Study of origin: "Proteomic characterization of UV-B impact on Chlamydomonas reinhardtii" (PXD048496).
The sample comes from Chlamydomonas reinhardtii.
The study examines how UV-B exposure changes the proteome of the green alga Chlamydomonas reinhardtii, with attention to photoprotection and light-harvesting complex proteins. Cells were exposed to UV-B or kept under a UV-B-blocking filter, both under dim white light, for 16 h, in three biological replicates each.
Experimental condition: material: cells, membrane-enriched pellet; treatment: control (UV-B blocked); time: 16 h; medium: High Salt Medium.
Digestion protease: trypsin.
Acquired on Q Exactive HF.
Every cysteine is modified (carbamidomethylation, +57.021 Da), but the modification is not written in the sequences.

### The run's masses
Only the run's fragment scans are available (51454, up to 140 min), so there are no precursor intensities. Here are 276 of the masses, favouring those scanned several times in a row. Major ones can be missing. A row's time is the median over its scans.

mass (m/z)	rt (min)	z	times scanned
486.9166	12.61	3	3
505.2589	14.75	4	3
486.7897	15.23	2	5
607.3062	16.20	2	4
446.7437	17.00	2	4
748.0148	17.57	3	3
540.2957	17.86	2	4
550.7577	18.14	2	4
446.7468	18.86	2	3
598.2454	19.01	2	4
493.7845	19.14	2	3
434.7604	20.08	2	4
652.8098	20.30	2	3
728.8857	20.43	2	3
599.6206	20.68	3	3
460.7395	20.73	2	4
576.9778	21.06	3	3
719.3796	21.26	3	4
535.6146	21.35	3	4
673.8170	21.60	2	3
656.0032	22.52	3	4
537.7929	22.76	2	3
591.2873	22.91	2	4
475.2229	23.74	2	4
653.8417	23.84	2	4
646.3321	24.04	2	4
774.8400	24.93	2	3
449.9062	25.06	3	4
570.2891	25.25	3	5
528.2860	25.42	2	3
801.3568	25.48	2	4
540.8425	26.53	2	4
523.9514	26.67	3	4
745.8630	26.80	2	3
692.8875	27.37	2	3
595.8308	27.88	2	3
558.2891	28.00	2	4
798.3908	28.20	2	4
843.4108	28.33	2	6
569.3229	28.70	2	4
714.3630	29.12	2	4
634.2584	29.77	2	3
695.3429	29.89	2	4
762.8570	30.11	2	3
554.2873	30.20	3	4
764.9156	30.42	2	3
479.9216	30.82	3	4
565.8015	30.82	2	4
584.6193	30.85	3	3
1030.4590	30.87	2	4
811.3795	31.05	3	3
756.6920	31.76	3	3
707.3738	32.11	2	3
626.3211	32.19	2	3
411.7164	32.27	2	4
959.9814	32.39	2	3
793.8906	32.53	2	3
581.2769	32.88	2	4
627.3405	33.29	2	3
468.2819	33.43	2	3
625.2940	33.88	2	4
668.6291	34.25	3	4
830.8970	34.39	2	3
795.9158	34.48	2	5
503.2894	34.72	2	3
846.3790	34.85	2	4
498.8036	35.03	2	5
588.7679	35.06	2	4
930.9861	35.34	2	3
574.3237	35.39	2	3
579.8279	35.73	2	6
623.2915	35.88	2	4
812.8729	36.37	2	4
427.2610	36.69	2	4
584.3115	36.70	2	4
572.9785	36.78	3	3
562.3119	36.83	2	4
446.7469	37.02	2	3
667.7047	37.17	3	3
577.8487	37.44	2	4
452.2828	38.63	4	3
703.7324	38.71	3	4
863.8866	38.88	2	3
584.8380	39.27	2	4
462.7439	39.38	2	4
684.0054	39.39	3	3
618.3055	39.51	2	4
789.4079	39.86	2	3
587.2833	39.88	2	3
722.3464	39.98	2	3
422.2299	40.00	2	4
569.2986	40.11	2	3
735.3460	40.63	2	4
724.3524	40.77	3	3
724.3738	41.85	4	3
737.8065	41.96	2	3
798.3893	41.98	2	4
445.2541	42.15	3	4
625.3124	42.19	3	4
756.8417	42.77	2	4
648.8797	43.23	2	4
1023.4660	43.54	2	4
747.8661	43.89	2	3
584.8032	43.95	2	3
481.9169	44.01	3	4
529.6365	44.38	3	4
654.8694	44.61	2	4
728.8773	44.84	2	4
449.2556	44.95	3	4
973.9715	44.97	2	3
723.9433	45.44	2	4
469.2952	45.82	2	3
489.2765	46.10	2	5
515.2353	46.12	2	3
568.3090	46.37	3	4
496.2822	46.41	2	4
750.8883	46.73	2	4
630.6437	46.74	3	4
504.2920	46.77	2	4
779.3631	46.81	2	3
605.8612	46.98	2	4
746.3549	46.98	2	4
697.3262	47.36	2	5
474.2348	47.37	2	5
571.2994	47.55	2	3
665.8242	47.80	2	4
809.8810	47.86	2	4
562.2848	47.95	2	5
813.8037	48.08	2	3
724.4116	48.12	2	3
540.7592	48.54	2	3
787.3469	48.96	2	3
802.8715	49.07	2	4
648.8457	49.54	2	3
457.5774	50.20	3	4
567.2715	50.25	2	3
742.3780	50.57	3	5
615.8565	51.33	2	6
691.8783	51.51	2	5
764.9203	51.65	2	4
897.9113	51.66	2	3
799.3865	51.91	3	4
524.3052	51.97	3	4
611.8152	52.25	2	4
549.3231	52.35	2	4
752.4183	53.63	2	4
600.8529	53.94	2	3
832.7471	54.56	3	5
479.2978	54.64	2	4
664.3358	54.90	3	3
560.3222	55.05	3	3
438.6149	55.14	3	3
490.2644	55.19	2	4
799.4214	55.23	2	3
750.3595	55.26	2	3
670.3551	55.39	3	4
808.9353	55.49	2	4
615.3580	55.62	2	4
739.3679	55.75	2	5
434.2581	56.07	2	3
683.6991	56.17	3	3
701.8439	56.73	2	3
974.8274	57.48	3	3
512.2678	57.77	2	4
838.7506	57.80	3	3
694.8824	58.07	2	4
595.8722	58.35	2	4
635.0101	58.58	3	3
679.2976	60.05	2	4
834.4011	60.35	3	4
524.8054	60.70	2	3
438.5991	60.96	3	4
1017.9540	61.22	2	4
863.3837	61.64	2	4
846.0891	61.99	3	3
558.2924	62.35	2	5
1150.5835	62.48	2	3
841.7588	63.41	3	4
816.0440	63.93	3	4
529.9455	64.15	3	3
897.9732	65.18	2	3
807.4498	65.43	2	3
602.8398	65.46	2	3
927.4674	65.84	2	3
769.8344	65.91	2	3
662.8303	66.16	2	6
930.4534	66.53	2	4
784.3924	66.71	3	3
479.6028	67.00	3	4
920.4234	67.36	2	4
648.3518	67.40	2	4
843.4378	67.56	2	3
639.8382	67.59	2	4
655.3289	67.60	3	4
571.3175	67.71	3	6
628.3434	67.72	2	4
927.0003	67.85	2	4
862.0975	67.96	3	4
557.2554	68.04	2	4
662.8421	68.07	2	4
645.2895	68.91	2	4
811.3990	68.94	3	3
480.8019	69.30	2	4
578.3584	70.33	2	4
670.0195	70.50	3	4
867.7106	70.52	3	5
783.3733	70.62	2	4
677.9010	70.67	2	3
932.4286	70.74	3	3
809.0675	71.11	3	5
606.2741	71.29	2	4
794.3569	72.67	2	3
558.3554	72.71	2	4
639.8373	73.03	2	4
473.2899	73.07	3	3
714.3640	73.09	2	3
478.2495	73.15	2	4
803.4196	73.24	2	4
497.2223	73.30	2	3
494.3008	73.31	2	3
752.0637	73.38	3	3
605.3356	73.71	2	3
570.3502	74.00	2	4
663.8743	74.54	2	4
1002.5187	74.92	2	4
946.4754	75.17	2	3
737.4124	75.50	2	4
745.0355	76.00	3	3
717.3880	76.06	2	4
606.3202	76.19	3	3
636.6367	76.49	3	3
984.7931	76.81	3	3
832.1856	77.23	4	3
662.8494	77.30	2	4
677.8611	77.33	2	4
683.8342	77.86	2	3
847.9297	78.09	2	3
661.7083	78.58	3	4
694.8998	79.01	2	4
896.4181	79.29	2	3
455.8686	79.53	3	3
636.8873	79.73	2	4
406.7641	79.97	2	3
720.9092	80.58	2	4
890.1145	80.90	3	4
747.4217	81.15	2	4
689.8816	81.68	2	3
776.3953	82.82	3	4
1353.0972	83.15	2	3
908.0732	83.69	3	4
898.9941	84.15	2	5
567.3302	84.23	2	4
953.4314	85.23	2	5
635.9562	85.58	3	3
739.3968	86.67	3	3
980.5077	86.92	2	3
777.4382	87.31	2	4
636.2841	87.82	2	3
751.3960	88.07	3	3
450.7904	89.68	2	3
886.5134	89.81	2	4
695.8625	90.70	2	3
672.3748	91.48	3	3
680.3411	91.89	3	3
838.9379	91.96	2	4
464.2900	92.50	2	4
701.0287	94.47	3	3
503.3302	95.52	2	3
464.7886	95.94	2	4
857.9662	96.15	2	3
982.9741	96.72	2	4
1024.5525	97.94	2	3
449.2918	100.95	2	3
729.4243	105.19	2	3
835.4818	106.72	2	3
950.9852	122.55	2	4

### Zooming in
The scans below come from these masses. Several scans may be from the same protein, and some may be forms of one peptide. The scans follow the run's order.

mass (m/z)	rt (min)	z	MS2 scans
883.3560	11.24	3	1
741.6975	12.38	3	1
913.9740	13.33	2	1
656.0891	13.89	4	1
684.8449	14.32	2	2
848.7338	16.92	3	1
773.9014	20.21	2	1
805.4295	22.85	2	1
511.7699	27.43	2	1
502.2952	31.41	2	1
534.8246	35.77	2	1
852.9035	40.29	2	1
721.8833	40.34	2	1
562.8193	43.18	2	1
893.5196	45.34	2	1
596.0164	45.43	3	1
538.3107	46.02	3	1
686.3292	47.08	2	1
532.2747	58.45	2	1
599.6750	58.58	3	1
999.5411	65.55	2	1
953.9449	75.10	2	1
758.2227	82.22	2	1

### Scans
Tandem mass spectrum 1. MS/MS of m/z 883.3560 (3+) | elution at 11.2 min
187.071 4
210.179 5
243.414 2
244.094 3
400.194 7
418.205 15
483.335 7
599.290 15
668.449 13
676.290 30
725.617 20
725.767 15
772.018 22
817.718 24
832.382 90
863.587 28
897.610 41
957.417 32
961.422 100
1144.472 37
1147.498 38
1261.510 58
Peak assignments:
418.205,y4
676.290,y6
832.382,y8
961.422,y9
1147.498,y11
400.194,b4
599.290,b6
187.071,int(AD)
244.094,int(DQ)
Candidate peptides:
- GRADQADQDADEDGGGEEGVEEGGER (0.90)
Source protein: PUM-HD domain-containing protein (CHLRE_12g528950v5, A0A2K3D4N6)

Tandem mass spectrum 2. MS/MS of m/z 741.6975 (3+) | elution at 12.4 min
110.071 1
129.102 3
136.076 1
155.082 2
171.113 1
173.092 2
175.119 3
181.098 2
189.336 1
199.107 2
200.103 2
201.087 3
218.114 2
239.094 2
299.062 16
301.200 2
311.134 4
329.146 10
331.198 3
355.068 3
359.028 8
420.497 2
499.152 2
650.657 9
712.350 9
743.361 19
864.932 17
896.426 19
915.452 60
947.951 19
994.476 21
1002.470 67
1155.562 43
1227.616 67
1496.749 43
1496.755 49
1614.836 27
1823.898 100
Peak assignments:
1002.470,y10
1227.616,y12
1496.755,y15
1823.898,y18
201.087,b2
329.146,b3
129.102,y1-H2O
311.134,b3-H2O
173.092,a2
171.113,int(PT-CO)
181.098,int(PT-H2O)
199.107,int(PT)
200.103,int(QA)
Candidate peptides:
- AEQAPTEPATPKPEAPSTSGEK (0.90)
Source protein: Uncharacterized protein (CHLRE_12g501550v5, A0A2K3D376)

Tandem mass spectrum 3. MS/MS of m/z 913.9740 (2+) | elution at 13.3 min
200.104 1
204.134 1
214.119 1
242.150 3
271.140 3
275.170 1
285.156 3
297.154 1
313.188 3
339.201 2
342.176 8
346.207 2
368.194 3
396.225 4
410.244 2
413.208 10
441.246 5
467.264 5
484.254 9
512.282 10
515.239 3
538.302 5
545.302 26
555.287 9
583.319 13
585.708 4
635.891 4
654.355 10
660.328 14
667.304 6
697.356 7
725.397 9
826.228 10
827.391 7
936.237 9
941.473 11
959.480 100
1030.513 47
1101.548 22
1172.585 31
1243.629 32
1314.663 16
Peak assignments:
1172.585,y9
1243.629,y10
1314.663,y11
200.104,b3
271.140,b4
342.176,b5
441.246,b6
512.282,b7
583.319,b8
654.355,b9
214.119,int(AAA)
242.150,int(AAV)
313.188,int(AAVA)
Candidate peptides:
- AAGAAVAAATPWWLQDAR with an M+1 precursor (0.40)
- AAGAAVAATAPWWLQDAR with an M+1 precursor (0.35)
The peaks leave doubt about the order of one residue pair.

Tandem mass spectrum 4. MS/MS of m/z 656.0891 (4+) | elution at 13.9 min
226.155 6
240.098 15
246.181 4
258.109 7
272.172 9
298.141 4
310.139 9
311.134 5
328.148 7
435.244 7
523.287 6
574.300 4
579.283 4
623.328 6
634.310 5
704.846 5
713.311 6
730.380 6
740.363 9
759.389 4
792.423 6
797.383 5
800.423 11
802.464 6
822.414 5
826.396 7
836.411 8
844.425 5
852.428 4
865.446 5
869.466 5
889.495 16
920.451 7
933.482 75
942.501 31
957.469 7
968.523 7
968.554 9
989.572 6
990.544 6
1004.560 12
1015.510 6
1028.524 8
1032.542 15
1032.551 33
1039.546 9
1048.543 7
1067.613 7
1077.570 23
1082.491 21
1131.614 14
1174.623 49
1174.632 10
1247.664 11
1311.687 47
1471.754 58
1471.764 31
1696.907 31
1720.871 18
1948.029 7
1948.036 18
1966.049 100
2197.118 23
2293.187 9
Peak assignments:
246.181,y2
802.464,y7
889.495,y8
990.544,y9
1077.570,y10
1174.632,y11
623.328,y12 2+
1471.764,y14
800.423,y15 2+
1696.907,y16
1966.049,y19
2293.187,y22
258.109,b2
1948.036,y19-H2O
1039.546,y20-NH3 2+
240.098,b2-H2O
311.134,b3-H2O
298.141,int(EPA)
310.139,int(PTE-H2O)
328.148,int(PTE)
523.287,int(PKPEA)
Candidate peptides:
- EQAPTEPATPKPEAPSTSGEKIEVK (0.99)
Source protein: Uncharacterized protein (CHLRE_12g501550v5, A0A2K3D376)

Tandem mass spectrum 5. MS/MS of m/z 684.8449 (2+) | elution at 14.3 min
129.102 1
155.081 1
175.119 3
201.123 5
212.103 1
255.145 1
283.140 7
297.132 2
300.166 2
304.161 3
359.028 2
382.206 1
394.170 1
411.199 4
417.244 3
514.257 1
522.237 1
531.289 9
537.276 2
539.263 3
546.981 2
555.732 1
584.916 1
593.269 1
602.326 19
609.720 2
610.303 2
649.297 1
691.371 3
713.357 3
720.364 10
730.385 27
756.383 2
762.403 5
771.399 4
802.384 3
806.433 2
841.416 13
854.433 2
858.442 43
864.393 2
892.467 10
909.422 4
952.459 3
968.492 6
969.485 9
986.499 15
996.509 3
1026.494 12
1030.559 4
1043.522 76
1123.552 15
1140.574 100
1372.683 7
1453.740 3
Peak assignments:
175.119,y1
304.161,y2
417.244,y3
531.289,y4
602.326,y5
730.385,y6
858.442,y7
986.499,y8
1043.522,y9
1140.574,y10
514.257,y4-NH3
713.357,y6-NH3
841.416,y7-NH3
968.492,y8-H2O
1026.494,y9-NH3
1123.552,y10-NH3
201.123,a2
155.081,int(PG)
283.140,int(PGQ)
411.199,int(PGQQ)
Candidate peptides:
- DLPGQQQANIER (0.99)
Source protein: Uncharacterized protein (CHLRE_02g086600v5, A8I8N5)

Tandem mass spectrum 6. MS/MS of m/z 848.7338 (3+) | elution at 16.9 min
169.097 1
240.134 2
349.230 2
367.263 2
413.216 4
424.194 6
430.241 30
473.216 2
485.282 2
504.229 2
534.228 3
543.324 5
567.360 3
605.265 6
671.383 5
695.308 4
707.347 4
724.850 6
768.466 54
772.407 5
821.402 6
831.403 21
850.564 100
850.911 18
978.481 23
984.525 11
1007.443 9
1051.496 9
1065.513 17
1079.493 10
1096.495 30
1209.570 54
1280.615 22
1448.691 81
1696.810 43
Peak assignments:
430.241,y4
543.324,y5
671.383,y6
978.481,y8
1065.513,y9
1209.570,y11
1280.615,y12
1448.691,y14
724.850,y14 2+
424.194,b4
1096.495,b11
413.216,y4-NH3
605.265,b6-NH3
1007.443,b10-H2O
169.097,int(AP)
240.134,int(APA)
Candidate peptides:
- GHQTPTTNTSAPAAGSSFCQIPASR (0.90)
Source protein: Uncharacterized protein (CHLRE_02g086600v5, A8I8N5)

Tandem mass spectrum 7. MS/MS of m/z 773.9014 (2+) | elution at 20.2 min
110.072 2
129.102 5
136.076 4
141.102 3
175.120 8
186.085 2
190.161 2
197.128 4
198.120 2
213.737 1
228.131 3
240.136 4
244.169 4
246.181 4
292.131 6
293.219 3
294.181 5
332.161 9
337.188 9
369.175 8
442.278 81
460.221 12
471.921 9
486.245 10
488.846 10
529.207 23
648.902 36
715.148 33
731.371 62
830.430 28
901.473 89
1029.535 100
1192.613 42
Peak assignments:
175.120,y1
442.278,y4
731.371,y7
830.430,y8
901.473,y9
1029.535,y10
1192.613,y11
337.188,b4-H2O
197.128,int(VP)
292.131,int(YQ)
332.161,int(PAY)
460.221,int(PAYQ)
136.076,imm Y
Candidate peptides:
- SVPAYQAVSSDPAVR (0.90)
Source protein: Uncharacterized protein (CHLRE_13g591951v5, A0A2K3D154)

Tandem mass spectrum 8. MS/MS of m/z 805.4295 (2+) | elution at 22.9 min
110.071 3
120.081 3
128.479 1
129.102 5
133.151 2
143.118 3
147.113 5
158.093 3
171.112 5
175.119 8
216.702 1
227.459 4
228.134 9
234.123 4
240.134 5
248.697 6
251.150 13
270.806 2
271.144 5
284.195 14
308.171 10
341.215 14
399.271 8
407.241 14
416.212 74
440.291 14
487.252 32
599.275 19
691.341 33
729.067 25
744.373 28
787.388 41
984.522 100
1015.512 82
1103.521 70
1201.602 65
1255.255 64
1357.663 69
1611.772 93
Peak assignments:
147.113,y1
416.212,y4
487.252,y5
984.522,y12
171.112,b2
284.195,b3
129.102,y1-H2O
143.118,a2
Candidate peptides:
- AVLAAEAAGGAAAVAPGDK (0.90)
Source protein: TOG domain-containing protein (CHLRE_01g015600v5, A0A2K3E5R0)

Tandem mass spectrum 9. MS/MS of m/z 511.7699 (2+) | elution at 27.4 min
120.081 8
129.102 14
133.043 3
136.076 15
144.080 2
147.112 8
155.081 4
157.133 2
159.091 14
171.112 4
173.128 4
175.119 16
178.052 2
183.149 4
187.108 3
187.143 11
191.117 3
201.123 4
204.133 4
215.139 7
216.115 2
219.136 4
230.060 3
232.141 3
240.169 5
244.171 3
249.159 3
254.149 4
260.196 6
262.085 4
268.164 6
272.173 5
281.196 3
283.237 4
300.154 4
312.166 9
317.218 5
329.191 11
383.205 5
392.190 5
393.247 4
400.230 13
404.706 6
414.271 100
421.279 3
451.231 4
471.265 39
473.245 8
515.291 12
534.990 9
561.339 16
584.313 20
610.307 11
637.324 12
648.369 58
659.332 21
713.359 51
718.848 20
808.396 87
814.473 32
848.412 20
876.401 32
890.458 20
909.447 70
Peak assignments:
147.112,y1
260.196,y2
317.218,y3
414.271,y4
561.339,y5
648.369,y6
808.396,y7
404.706,y7 2+
909.447,y8
215.139,b2
129.102,y1-H2O
187.143,a2
155.081,int(PG)
171.112,int(GI)
262.085,int(TC)
268.164,int(PGI)
120.081,imm F
133.043,imm C(cam)
Candidate peptides:
- LTCSFPGIK (0.99)
Source protein: Phosphoribulokinase, chloroplastic (PRKA, P19824)
Further peaks fit a co-eluting peptide: AAGRLDEYWAAPGR [z=3] - y1 175.119, y2 232.141, y3 329.191, y4 400.230, y5 471.265, b6 584.313, b7 713.359

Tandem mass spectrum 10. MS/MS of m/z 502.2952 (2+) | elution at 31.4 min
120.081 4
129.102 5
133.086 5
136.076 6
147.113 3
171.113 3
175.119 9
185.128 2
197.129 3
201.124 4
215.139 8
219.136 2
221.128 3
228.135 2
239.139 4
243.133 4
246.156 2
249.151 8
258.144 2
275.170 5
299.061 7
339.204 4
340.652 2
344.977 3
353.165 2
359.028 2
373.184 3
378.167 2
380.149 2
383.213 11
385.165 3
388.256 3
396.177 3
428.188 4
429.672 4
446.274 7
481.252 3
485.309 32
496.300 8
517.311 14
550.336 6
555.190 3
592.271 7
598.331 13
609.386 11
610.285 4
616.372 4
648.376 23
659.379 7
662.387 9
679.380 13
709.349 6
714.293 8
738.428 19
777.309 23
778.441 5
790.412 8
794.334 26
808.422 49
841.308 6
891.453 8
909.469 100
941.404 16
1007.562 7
Peak assignments:
147.113,y1
275.170,y3
388.256,y4
485.309,y5
648.376,y6
243.133,b2
129.102,y1-H2O
201.124,y2-NH3
258.144,y3-NH3
215.139,a2
136.076,imm Y
Candidate peptides:
- EIIYPLGAK (0.99)
Source protein: phosphoribosylformylglycinamidine synthase (CHLRE_08g364800v5, A8J3Y6)

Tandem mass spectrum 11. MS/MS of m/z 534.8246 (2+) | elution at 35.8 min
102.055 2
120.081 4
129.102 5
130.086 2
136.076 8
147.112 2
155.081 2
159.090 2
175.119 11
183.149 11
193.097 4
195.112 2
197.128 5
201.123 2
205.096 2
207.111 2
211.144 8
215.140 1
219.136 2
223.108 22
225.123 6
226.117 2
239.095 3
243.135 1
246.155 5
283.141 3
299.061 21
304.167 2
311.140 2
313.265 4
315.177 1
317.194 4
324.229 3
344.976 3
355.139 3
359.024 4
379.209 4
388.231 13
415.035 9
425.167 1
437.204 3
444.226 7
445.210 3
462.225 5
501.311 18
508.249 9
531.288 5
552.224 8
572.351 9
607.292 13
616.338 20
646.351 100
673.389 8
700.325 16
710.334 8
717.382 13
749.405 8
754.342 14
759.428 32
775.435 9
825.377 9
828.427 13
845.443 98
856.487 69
Peak assignments:
175.119,y1
246.155,y2
462.225,y4
646.351,y6
759.428,y7
856.487,y8
324.229,int(PLL)
102.055,imm E
Candidate peptides:
- LVPLLASEAR (0.85)
Source protein: TOG domain-containing protein (CHLRE_01g015600v5, A0A2K3E5R0)

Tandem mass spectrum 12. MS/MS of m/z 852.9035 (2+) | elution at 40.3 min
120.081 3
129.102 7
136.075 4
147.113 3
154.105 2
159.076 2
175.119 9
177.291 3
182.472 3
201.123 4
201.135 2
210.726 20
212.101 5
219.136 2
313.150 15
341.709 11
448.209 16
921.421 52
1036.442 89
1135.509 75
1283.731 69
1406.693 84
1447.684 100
Peak assignments:
175.119,y1
921.421,y7
1036.442,y8
1135.509,y9
1447.684,y12
129.102,a2
201.123,int(VT)
212.101,int(PN)
313.150,int(TPN)
Candidate peptides:
- GVTPNTVDENMMQLR (0.90)
Source protein: histone deacetylase (CHLRE_09g387393v5, A0A2K3DDU4)

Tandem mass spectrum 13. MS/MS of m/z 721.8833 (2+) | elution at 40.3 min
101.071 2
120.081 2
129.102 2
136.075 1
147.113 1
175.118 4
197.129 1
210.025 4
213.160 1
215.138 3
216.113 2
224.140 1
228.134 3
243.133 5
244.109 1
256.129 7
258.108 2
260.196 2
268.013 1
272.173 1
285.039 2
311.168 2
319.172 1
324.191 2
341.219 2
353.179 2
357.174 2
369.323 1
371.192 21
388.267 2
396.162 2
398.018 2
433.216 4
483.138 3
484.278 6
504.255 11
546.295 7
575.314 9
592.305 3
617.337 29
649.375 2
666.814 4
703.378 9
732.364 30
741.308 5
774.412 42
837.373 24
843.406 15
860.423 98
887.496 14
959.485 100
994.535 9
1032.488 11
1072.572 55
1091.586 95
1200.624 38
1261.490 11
Peak assignments:
175.118,y1
319.172,y3
433.216,y4
504.255,y5
617.337,y6
732.364,y7
860.423,y8
959.485,y9
1072.572,y10
1200.624,y11
243.133,b2
371.192,b3
484.278,b4
843.406,y8-NH3
592.305,y11-NH3 2+
353.179,b3-H2O
215.138,a2
213.160,int(LV)
228.134,int(VQ)
258.108,int(EQ)
341.219,int(QLV)
357.174,int(QDL)
101.071,imm Q
Candidate peptides:
- LEQLVQDLANSGR (0.99)
Source protein: TOG domain-containing protein (CHLRE_01g015600v5, A0A2K3E5R0)

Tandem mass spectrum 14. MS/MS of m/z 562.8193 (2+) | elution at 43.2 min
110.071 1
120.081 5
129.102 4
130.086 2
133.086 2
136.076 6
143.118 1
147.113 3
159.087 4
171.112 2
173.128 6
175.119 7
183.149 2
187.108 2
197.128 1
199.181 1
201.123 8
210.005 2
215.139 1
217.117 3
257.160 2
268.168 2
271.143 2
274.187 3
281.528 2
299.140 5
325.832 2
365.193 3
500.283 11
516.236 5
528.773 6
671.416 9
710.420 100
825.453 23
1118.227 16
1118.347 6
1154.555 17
Peak assignments:
175.119,y1
274.187,y2
500.283,y4
710.420,y6
825.453,y7
201.123,b2
257.160,y2-NH3
173.128,a2
Candidate peptides:
- SLVDPLPEVR (0.99)
Source protein: TOG domain-containing protein (CHLRE_01g015600v5, A0A2K3E5R0)

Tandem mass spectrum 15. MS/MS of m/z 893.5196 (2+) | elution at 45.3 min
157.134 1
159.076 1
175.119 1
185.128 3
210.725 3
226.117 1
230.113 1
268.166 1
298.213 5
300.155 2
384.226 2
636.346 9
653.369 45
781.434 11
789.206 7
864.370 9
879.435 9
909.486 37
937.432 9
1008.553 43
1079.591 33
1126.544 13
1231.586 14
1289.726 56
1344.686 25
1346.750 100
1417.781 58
Peak assignments:
175.119,y1
653.369,y7
781.434,y8
909.486,y9
1008.553,y10
1079.591,y11
1289.726,y13
1346.750,y14
1417.781,y15
185.128,b2
298.213,b3
636.346,y7-NH3
157.134,a2
226.117,int(QP)
268.166,int(GPL)
Candidate peptides:
- AILAAGPLAVQQPPAAAAR (0.99)
Source protein: TOG domain-containing protein (CHLRE_01g015600v5, A0A2K3E5R0)

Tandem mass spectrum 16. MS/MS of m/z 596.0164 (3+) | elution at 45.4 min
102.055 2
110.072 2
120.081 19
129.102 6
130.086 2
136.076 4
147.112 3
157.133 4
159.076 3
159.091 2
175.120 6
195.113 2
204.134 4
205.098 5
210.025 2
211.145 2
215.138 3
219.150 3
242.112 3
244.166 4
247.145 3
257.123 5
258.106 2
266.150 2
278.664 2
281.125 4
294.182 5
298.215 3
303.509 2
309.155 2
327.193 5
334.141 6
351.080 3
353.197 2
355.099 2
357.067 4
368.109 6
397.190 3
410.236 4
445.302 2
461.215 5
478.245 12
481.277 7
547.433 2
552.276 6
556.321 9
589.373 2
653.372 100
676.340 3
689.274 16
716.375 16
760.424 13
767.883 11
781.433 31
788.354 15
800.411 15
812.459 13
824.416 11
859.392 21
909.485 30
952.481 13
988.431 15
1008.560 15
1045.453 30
The same neutral mass as scan 15, in a different charge state and at about the same time. The peaks in common include scan 15's b3, y1, y7, y8, y9 and y10.
Peak assignments:
175.120,y1
556.321,y6
278.664,y6 2+
653.372,y7
327.193,y7 2+
781.433,y8
909.485,y9
1008.560,y10
298.215,b3
157.133,a2
266.150,int(PPA)
Candidate peptides:
- AILAAGPLAVQQPPAAAAR (0.90)
Source protein: TOG domain-containing protein (CHLRE_01g015600v5, A0A2K3E5R0)

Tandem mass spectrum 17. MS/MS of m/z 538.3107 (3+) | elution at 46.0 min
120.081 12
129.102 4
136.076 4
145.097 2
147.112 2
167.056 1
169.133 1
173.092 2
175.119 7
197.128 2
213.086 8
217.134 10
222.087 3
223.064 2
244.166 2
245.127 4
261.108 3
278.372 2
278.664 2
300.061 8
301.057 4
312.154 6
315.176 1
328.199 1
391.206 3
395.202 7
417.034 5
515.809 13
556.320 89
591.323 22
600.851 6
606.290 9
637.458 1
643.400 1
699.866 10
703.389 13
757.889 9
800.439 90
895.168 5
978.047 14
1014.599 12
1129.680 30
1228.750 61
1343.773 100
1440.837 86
Peak assignments:
175.119,y1
515.809,y9 2+
1129.680,y10
1228.750,y11
1343.773,y12
1440.837,y13
173.092,b2
145.097,a2
213.086,int(PD)
312.154,int(PDV)
391.206,int(AYR)
136.076,imm Y
Candidate peptides:
- ATPDVVAAYRPLLAR (0.90)
Source protein: TOG domain-containing protein (CHLRE_01g015600v5, A0A2K3E5R0)

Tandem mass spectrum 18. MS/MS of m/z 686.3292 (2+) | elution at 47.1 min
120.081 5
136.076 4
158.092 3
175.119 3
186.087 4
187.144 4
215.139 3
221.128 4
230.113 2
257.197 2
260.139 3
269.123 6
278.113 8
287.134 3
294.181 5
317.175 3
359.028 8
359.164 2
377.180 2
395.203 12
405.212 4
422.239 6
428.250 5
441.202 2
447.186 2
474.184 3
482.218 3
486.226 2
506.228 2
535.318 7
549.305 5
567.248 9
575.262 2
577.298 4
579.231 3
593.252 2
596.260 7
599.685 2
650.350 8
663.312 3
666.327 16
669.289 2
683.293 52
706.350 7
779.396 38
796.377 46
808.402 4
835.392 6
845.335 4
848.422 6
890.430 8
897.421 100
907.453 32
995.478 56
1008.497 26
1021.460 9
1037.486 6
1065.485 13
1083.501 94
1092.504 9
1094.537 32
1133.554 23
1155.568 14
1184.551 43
Peak assignments:
175.119,y1
395.203,y3
567.248,y5
666.327,y6
779.396,y7
995.478,y9
1094.537,y10
278.113,b2
377.180,b3
593.252,b5
706.350,b6
158.092,y1-NH3
890.430,y8-H2O
447.186,b4-NH3
136.076,imm Y
Candidate peptides:
- YNVSELVGDYGR (0.99)
Source protein: Flavodoxin-like domain-containing protein (CHLRE_16g691800v5, A0A2K3CSH6)
Further peaks fit a co-eluting peptide: LTFTQEDIQFK [z=2] - b2 215.139, y2 294.181, y3 422.239, y5 650.350, y7 907.453, y8 1008.497, y9 1155.568

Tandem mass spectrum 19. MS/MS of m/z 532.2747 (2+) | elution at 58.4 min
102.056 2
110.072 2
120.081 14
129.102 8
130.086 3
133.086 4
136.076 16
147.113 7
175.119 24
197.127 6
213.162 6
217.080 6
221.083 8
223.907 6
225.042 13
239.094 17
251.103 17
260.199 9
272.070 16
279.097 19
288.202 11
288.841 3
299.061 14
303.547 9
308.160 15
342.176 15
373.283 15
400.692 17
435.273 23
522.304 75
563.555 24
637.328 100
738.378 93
Peak assignments:
175.119,y1
288.202,y2
435.273,y3
522.304,y4
637.328,y5
738.378,y6
308.160,b3-H2O
217.080,int(TD)
120.081,imm F
Candidate peptides:
- (pyro)-QTLTDSFLR (0.99)
Source protein: TOG domain-containing protein (CHLRE_01g015600v5, A0A2K3E5R0)

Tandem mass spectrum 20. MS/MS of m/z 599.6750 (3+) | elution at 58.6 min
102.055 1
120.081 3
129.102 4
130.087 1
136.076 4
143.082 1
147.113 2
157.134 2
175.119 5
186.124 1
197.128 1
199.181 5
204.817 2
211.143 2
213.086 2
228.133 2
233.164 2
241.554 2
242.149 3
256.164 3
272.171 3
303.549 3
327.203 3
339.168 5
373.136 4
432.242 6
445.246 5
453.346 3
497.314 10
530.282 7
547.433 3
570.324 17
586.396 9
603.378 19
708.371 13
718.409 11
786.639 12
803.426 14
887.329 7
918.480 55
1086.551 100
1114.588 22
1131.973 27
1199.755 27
Peak assignments:
175.119,y1
603.378,y5
718.409,y6
918.480,y8
242.149,b2
570.324,b5
186.124,y3-H2O 2+
102.055,imm E
Candidate peptides:
- IQTQVLPVAEDTITIR (0.90)
Source protein: Flavodoxin-like domain-containing protein (CHLRE_16g691800v5, A0A2K3CSH6)

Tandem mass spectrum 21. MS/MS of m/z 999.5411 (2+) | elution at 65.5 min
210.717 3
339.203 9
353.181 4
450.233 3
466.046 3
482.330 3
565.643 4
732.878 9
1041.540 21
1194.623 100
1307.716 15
Peak assignments:
1194.623,y12
1307.716,y13
353.181,b3
450.233,b4
339.203,int(LQP)
Candidate peptides:
- (pyro)-QLQPLQLPAGETATAALHR (0.60)
Source protein: phosphoribosylformylglycinamidine synthase (CHLRE_08g364800v5, A8J3Y6), if the peptide is right

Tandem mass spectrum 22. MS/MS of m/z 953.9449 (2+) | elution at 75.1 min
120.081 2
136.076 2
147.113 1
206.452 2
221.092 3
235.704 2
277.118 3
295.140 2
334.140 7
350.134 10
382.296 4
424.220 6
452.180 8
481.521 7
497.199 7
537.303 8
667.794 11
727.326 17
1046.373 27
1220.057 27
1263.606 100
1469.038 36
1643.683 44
Peak assignments:
147.113,y1
424.220,y4
537.303,y5
1263.606,y13
221.092,b2
350.134,b3
497.199,b4
277.118,int(EF)
334.140,int(GEF)
120.081,imm F
136.076,imm Y
Candidate peptides:
- YGEFFPGTGALDDIGYGK (0.90)
Source protein: histone deacetylase (CHLRE_09g387393v5, A0A2K3DDU4)

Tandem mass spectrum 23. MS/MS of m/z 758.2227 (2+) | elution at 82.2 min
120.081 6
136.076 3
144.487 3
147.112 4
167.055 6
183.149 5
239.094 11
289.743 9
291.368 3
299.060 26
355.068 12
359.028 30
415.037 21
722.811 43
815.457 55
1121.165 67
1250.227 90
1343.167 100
Peak assignments: no ion series assigned
Candidate peptides: no confident match

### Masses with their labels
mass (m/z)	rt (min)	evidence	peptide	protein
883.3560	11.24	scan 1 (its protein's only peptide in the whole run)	GRADQADQDADEDGGGEEGVEEGGER	PUM-HD domain-containing protein (A0A2K3D4N6) (rests on one peptide)
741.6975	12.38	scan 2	AEQAPTEPATPKPEAPSTSGEK	Uncharacterized protein (A0A2K3D376)
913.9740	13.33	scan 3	AAGAAVAAATPWWLQDAR with an M+1 precursor (only a guess)	-
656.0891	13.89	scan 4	EQAPTEPATPKPEAPSTSGEKIEVK	Uncharacterized protein (A0A2K3D376)
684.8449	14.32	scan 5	DLPGQQQANIER	Uncharacterized protein (A8I8N5)
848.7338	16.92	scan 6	GHQTPTTNTSAPAAGSSFCQIPASR	Uncharacterized protein (A8I8N5)
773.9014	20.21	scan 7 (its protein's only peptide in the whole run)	SVPAYQAVSSDPAVR	Uncharacterized protein (A0A2K3D154) (rests on one peptide)
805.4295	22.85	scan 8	AVLAAEAAGGAAAVAPGDK	TOG domain-containing protein (A0A2K3E5R0)
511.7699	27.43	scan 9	LTCSFPGIK	PRKA
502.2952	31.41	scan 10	EIIYPLGAK	phosphoribosylformylglycinamidine synthase (A8J3Y6)
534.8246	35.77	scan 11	LVPLLASEAR	TOG domain-containing protein (A0A2K3E5R0)
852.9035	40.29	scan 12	GVTPNTVDENMMQLR	histone deacetylase (A0A2K3DDU4)
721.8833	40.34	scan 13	LEQLVQDLANSGR	TOG domain-containing protein (A0A2K3E5R0)
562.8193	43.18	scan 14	SLVDPLPEVR	TOG domain-containing protein (A0A2K3E5R0)
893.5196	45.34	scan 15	AILAAGPLAVQQPPAAAAR	TOG domain-containing protein (A0A2K3E5R0)
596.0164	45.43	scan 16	AILAAGPLAVQQPPAAAAR	TOG domain-containing protein (A0A2K3E5R0)
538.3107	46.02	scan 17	ATPDVVAAYRPLLAR	TOG domain-containing protein (A0A2K3E5R0)
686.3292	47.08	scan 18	YNVSELVGDYGR	Flavodoxin-like domain-containing protein (A0A2K3CSH6)
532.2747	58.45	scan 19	(pyro)-QTLTDSFLR	TOG domain-containing protein (A0A2K3E5R0)
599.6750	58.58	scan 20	IQTQVLPVAEDTITIR	Flavodoxin-like domain-containing protein (A0A2K3CSH6)
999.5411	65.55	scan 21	(pyro)-QLQPLQLPAGETATAALHR (uncertain)	phosphoribosylformylglycinamidine synthase (A8J3Y6), if the peptide is right
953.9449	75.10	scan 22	YGEFFPGTGALDDIGYGK	histone deacetylase (A0A2K3DDU4)
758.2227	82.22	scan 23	unassigned	-

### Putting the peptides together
- Scans 2 and 4: 2 peptides of Uncharacterized protein (CHLRE_12g501550v5, A0A2K3D376). These scans cover residues 34-59 of its 113 residues.
- Scans 5 and 6: 2 peptides of Uncharacterized protein (CHLRE_02g086600v5, A8I8N5). These scans cover residues 219-230 and 235-259 of its 490 residues.
- Scans 8, 11, 13, 14, 15, 16, 17 and 19: 7 peptides of TOG domain-containing protein (CHLRE_01g015600v5, A0A2K3E5R0). These scans cover residues 229-243, 499-517, 1175-1184, 1666-1675, 2409-2421, 2494-2512 and 2685-2693 of its 2709 residues.
- Scans 12 and 22: 2 peptides of histone deacetylase (CHLRE_09g387393v5, A0A2K3DDU4). These scans cover residues 75-89 and 202-219 of its 575 residues.
- Scans 18 and 20: 2 peptides of Flavodoxin-like domain-containing protein (CHLRE_16g691800v5, A0A2K3CSH6). These scans cover residues 71-86 and 303-314 of its 635 residues.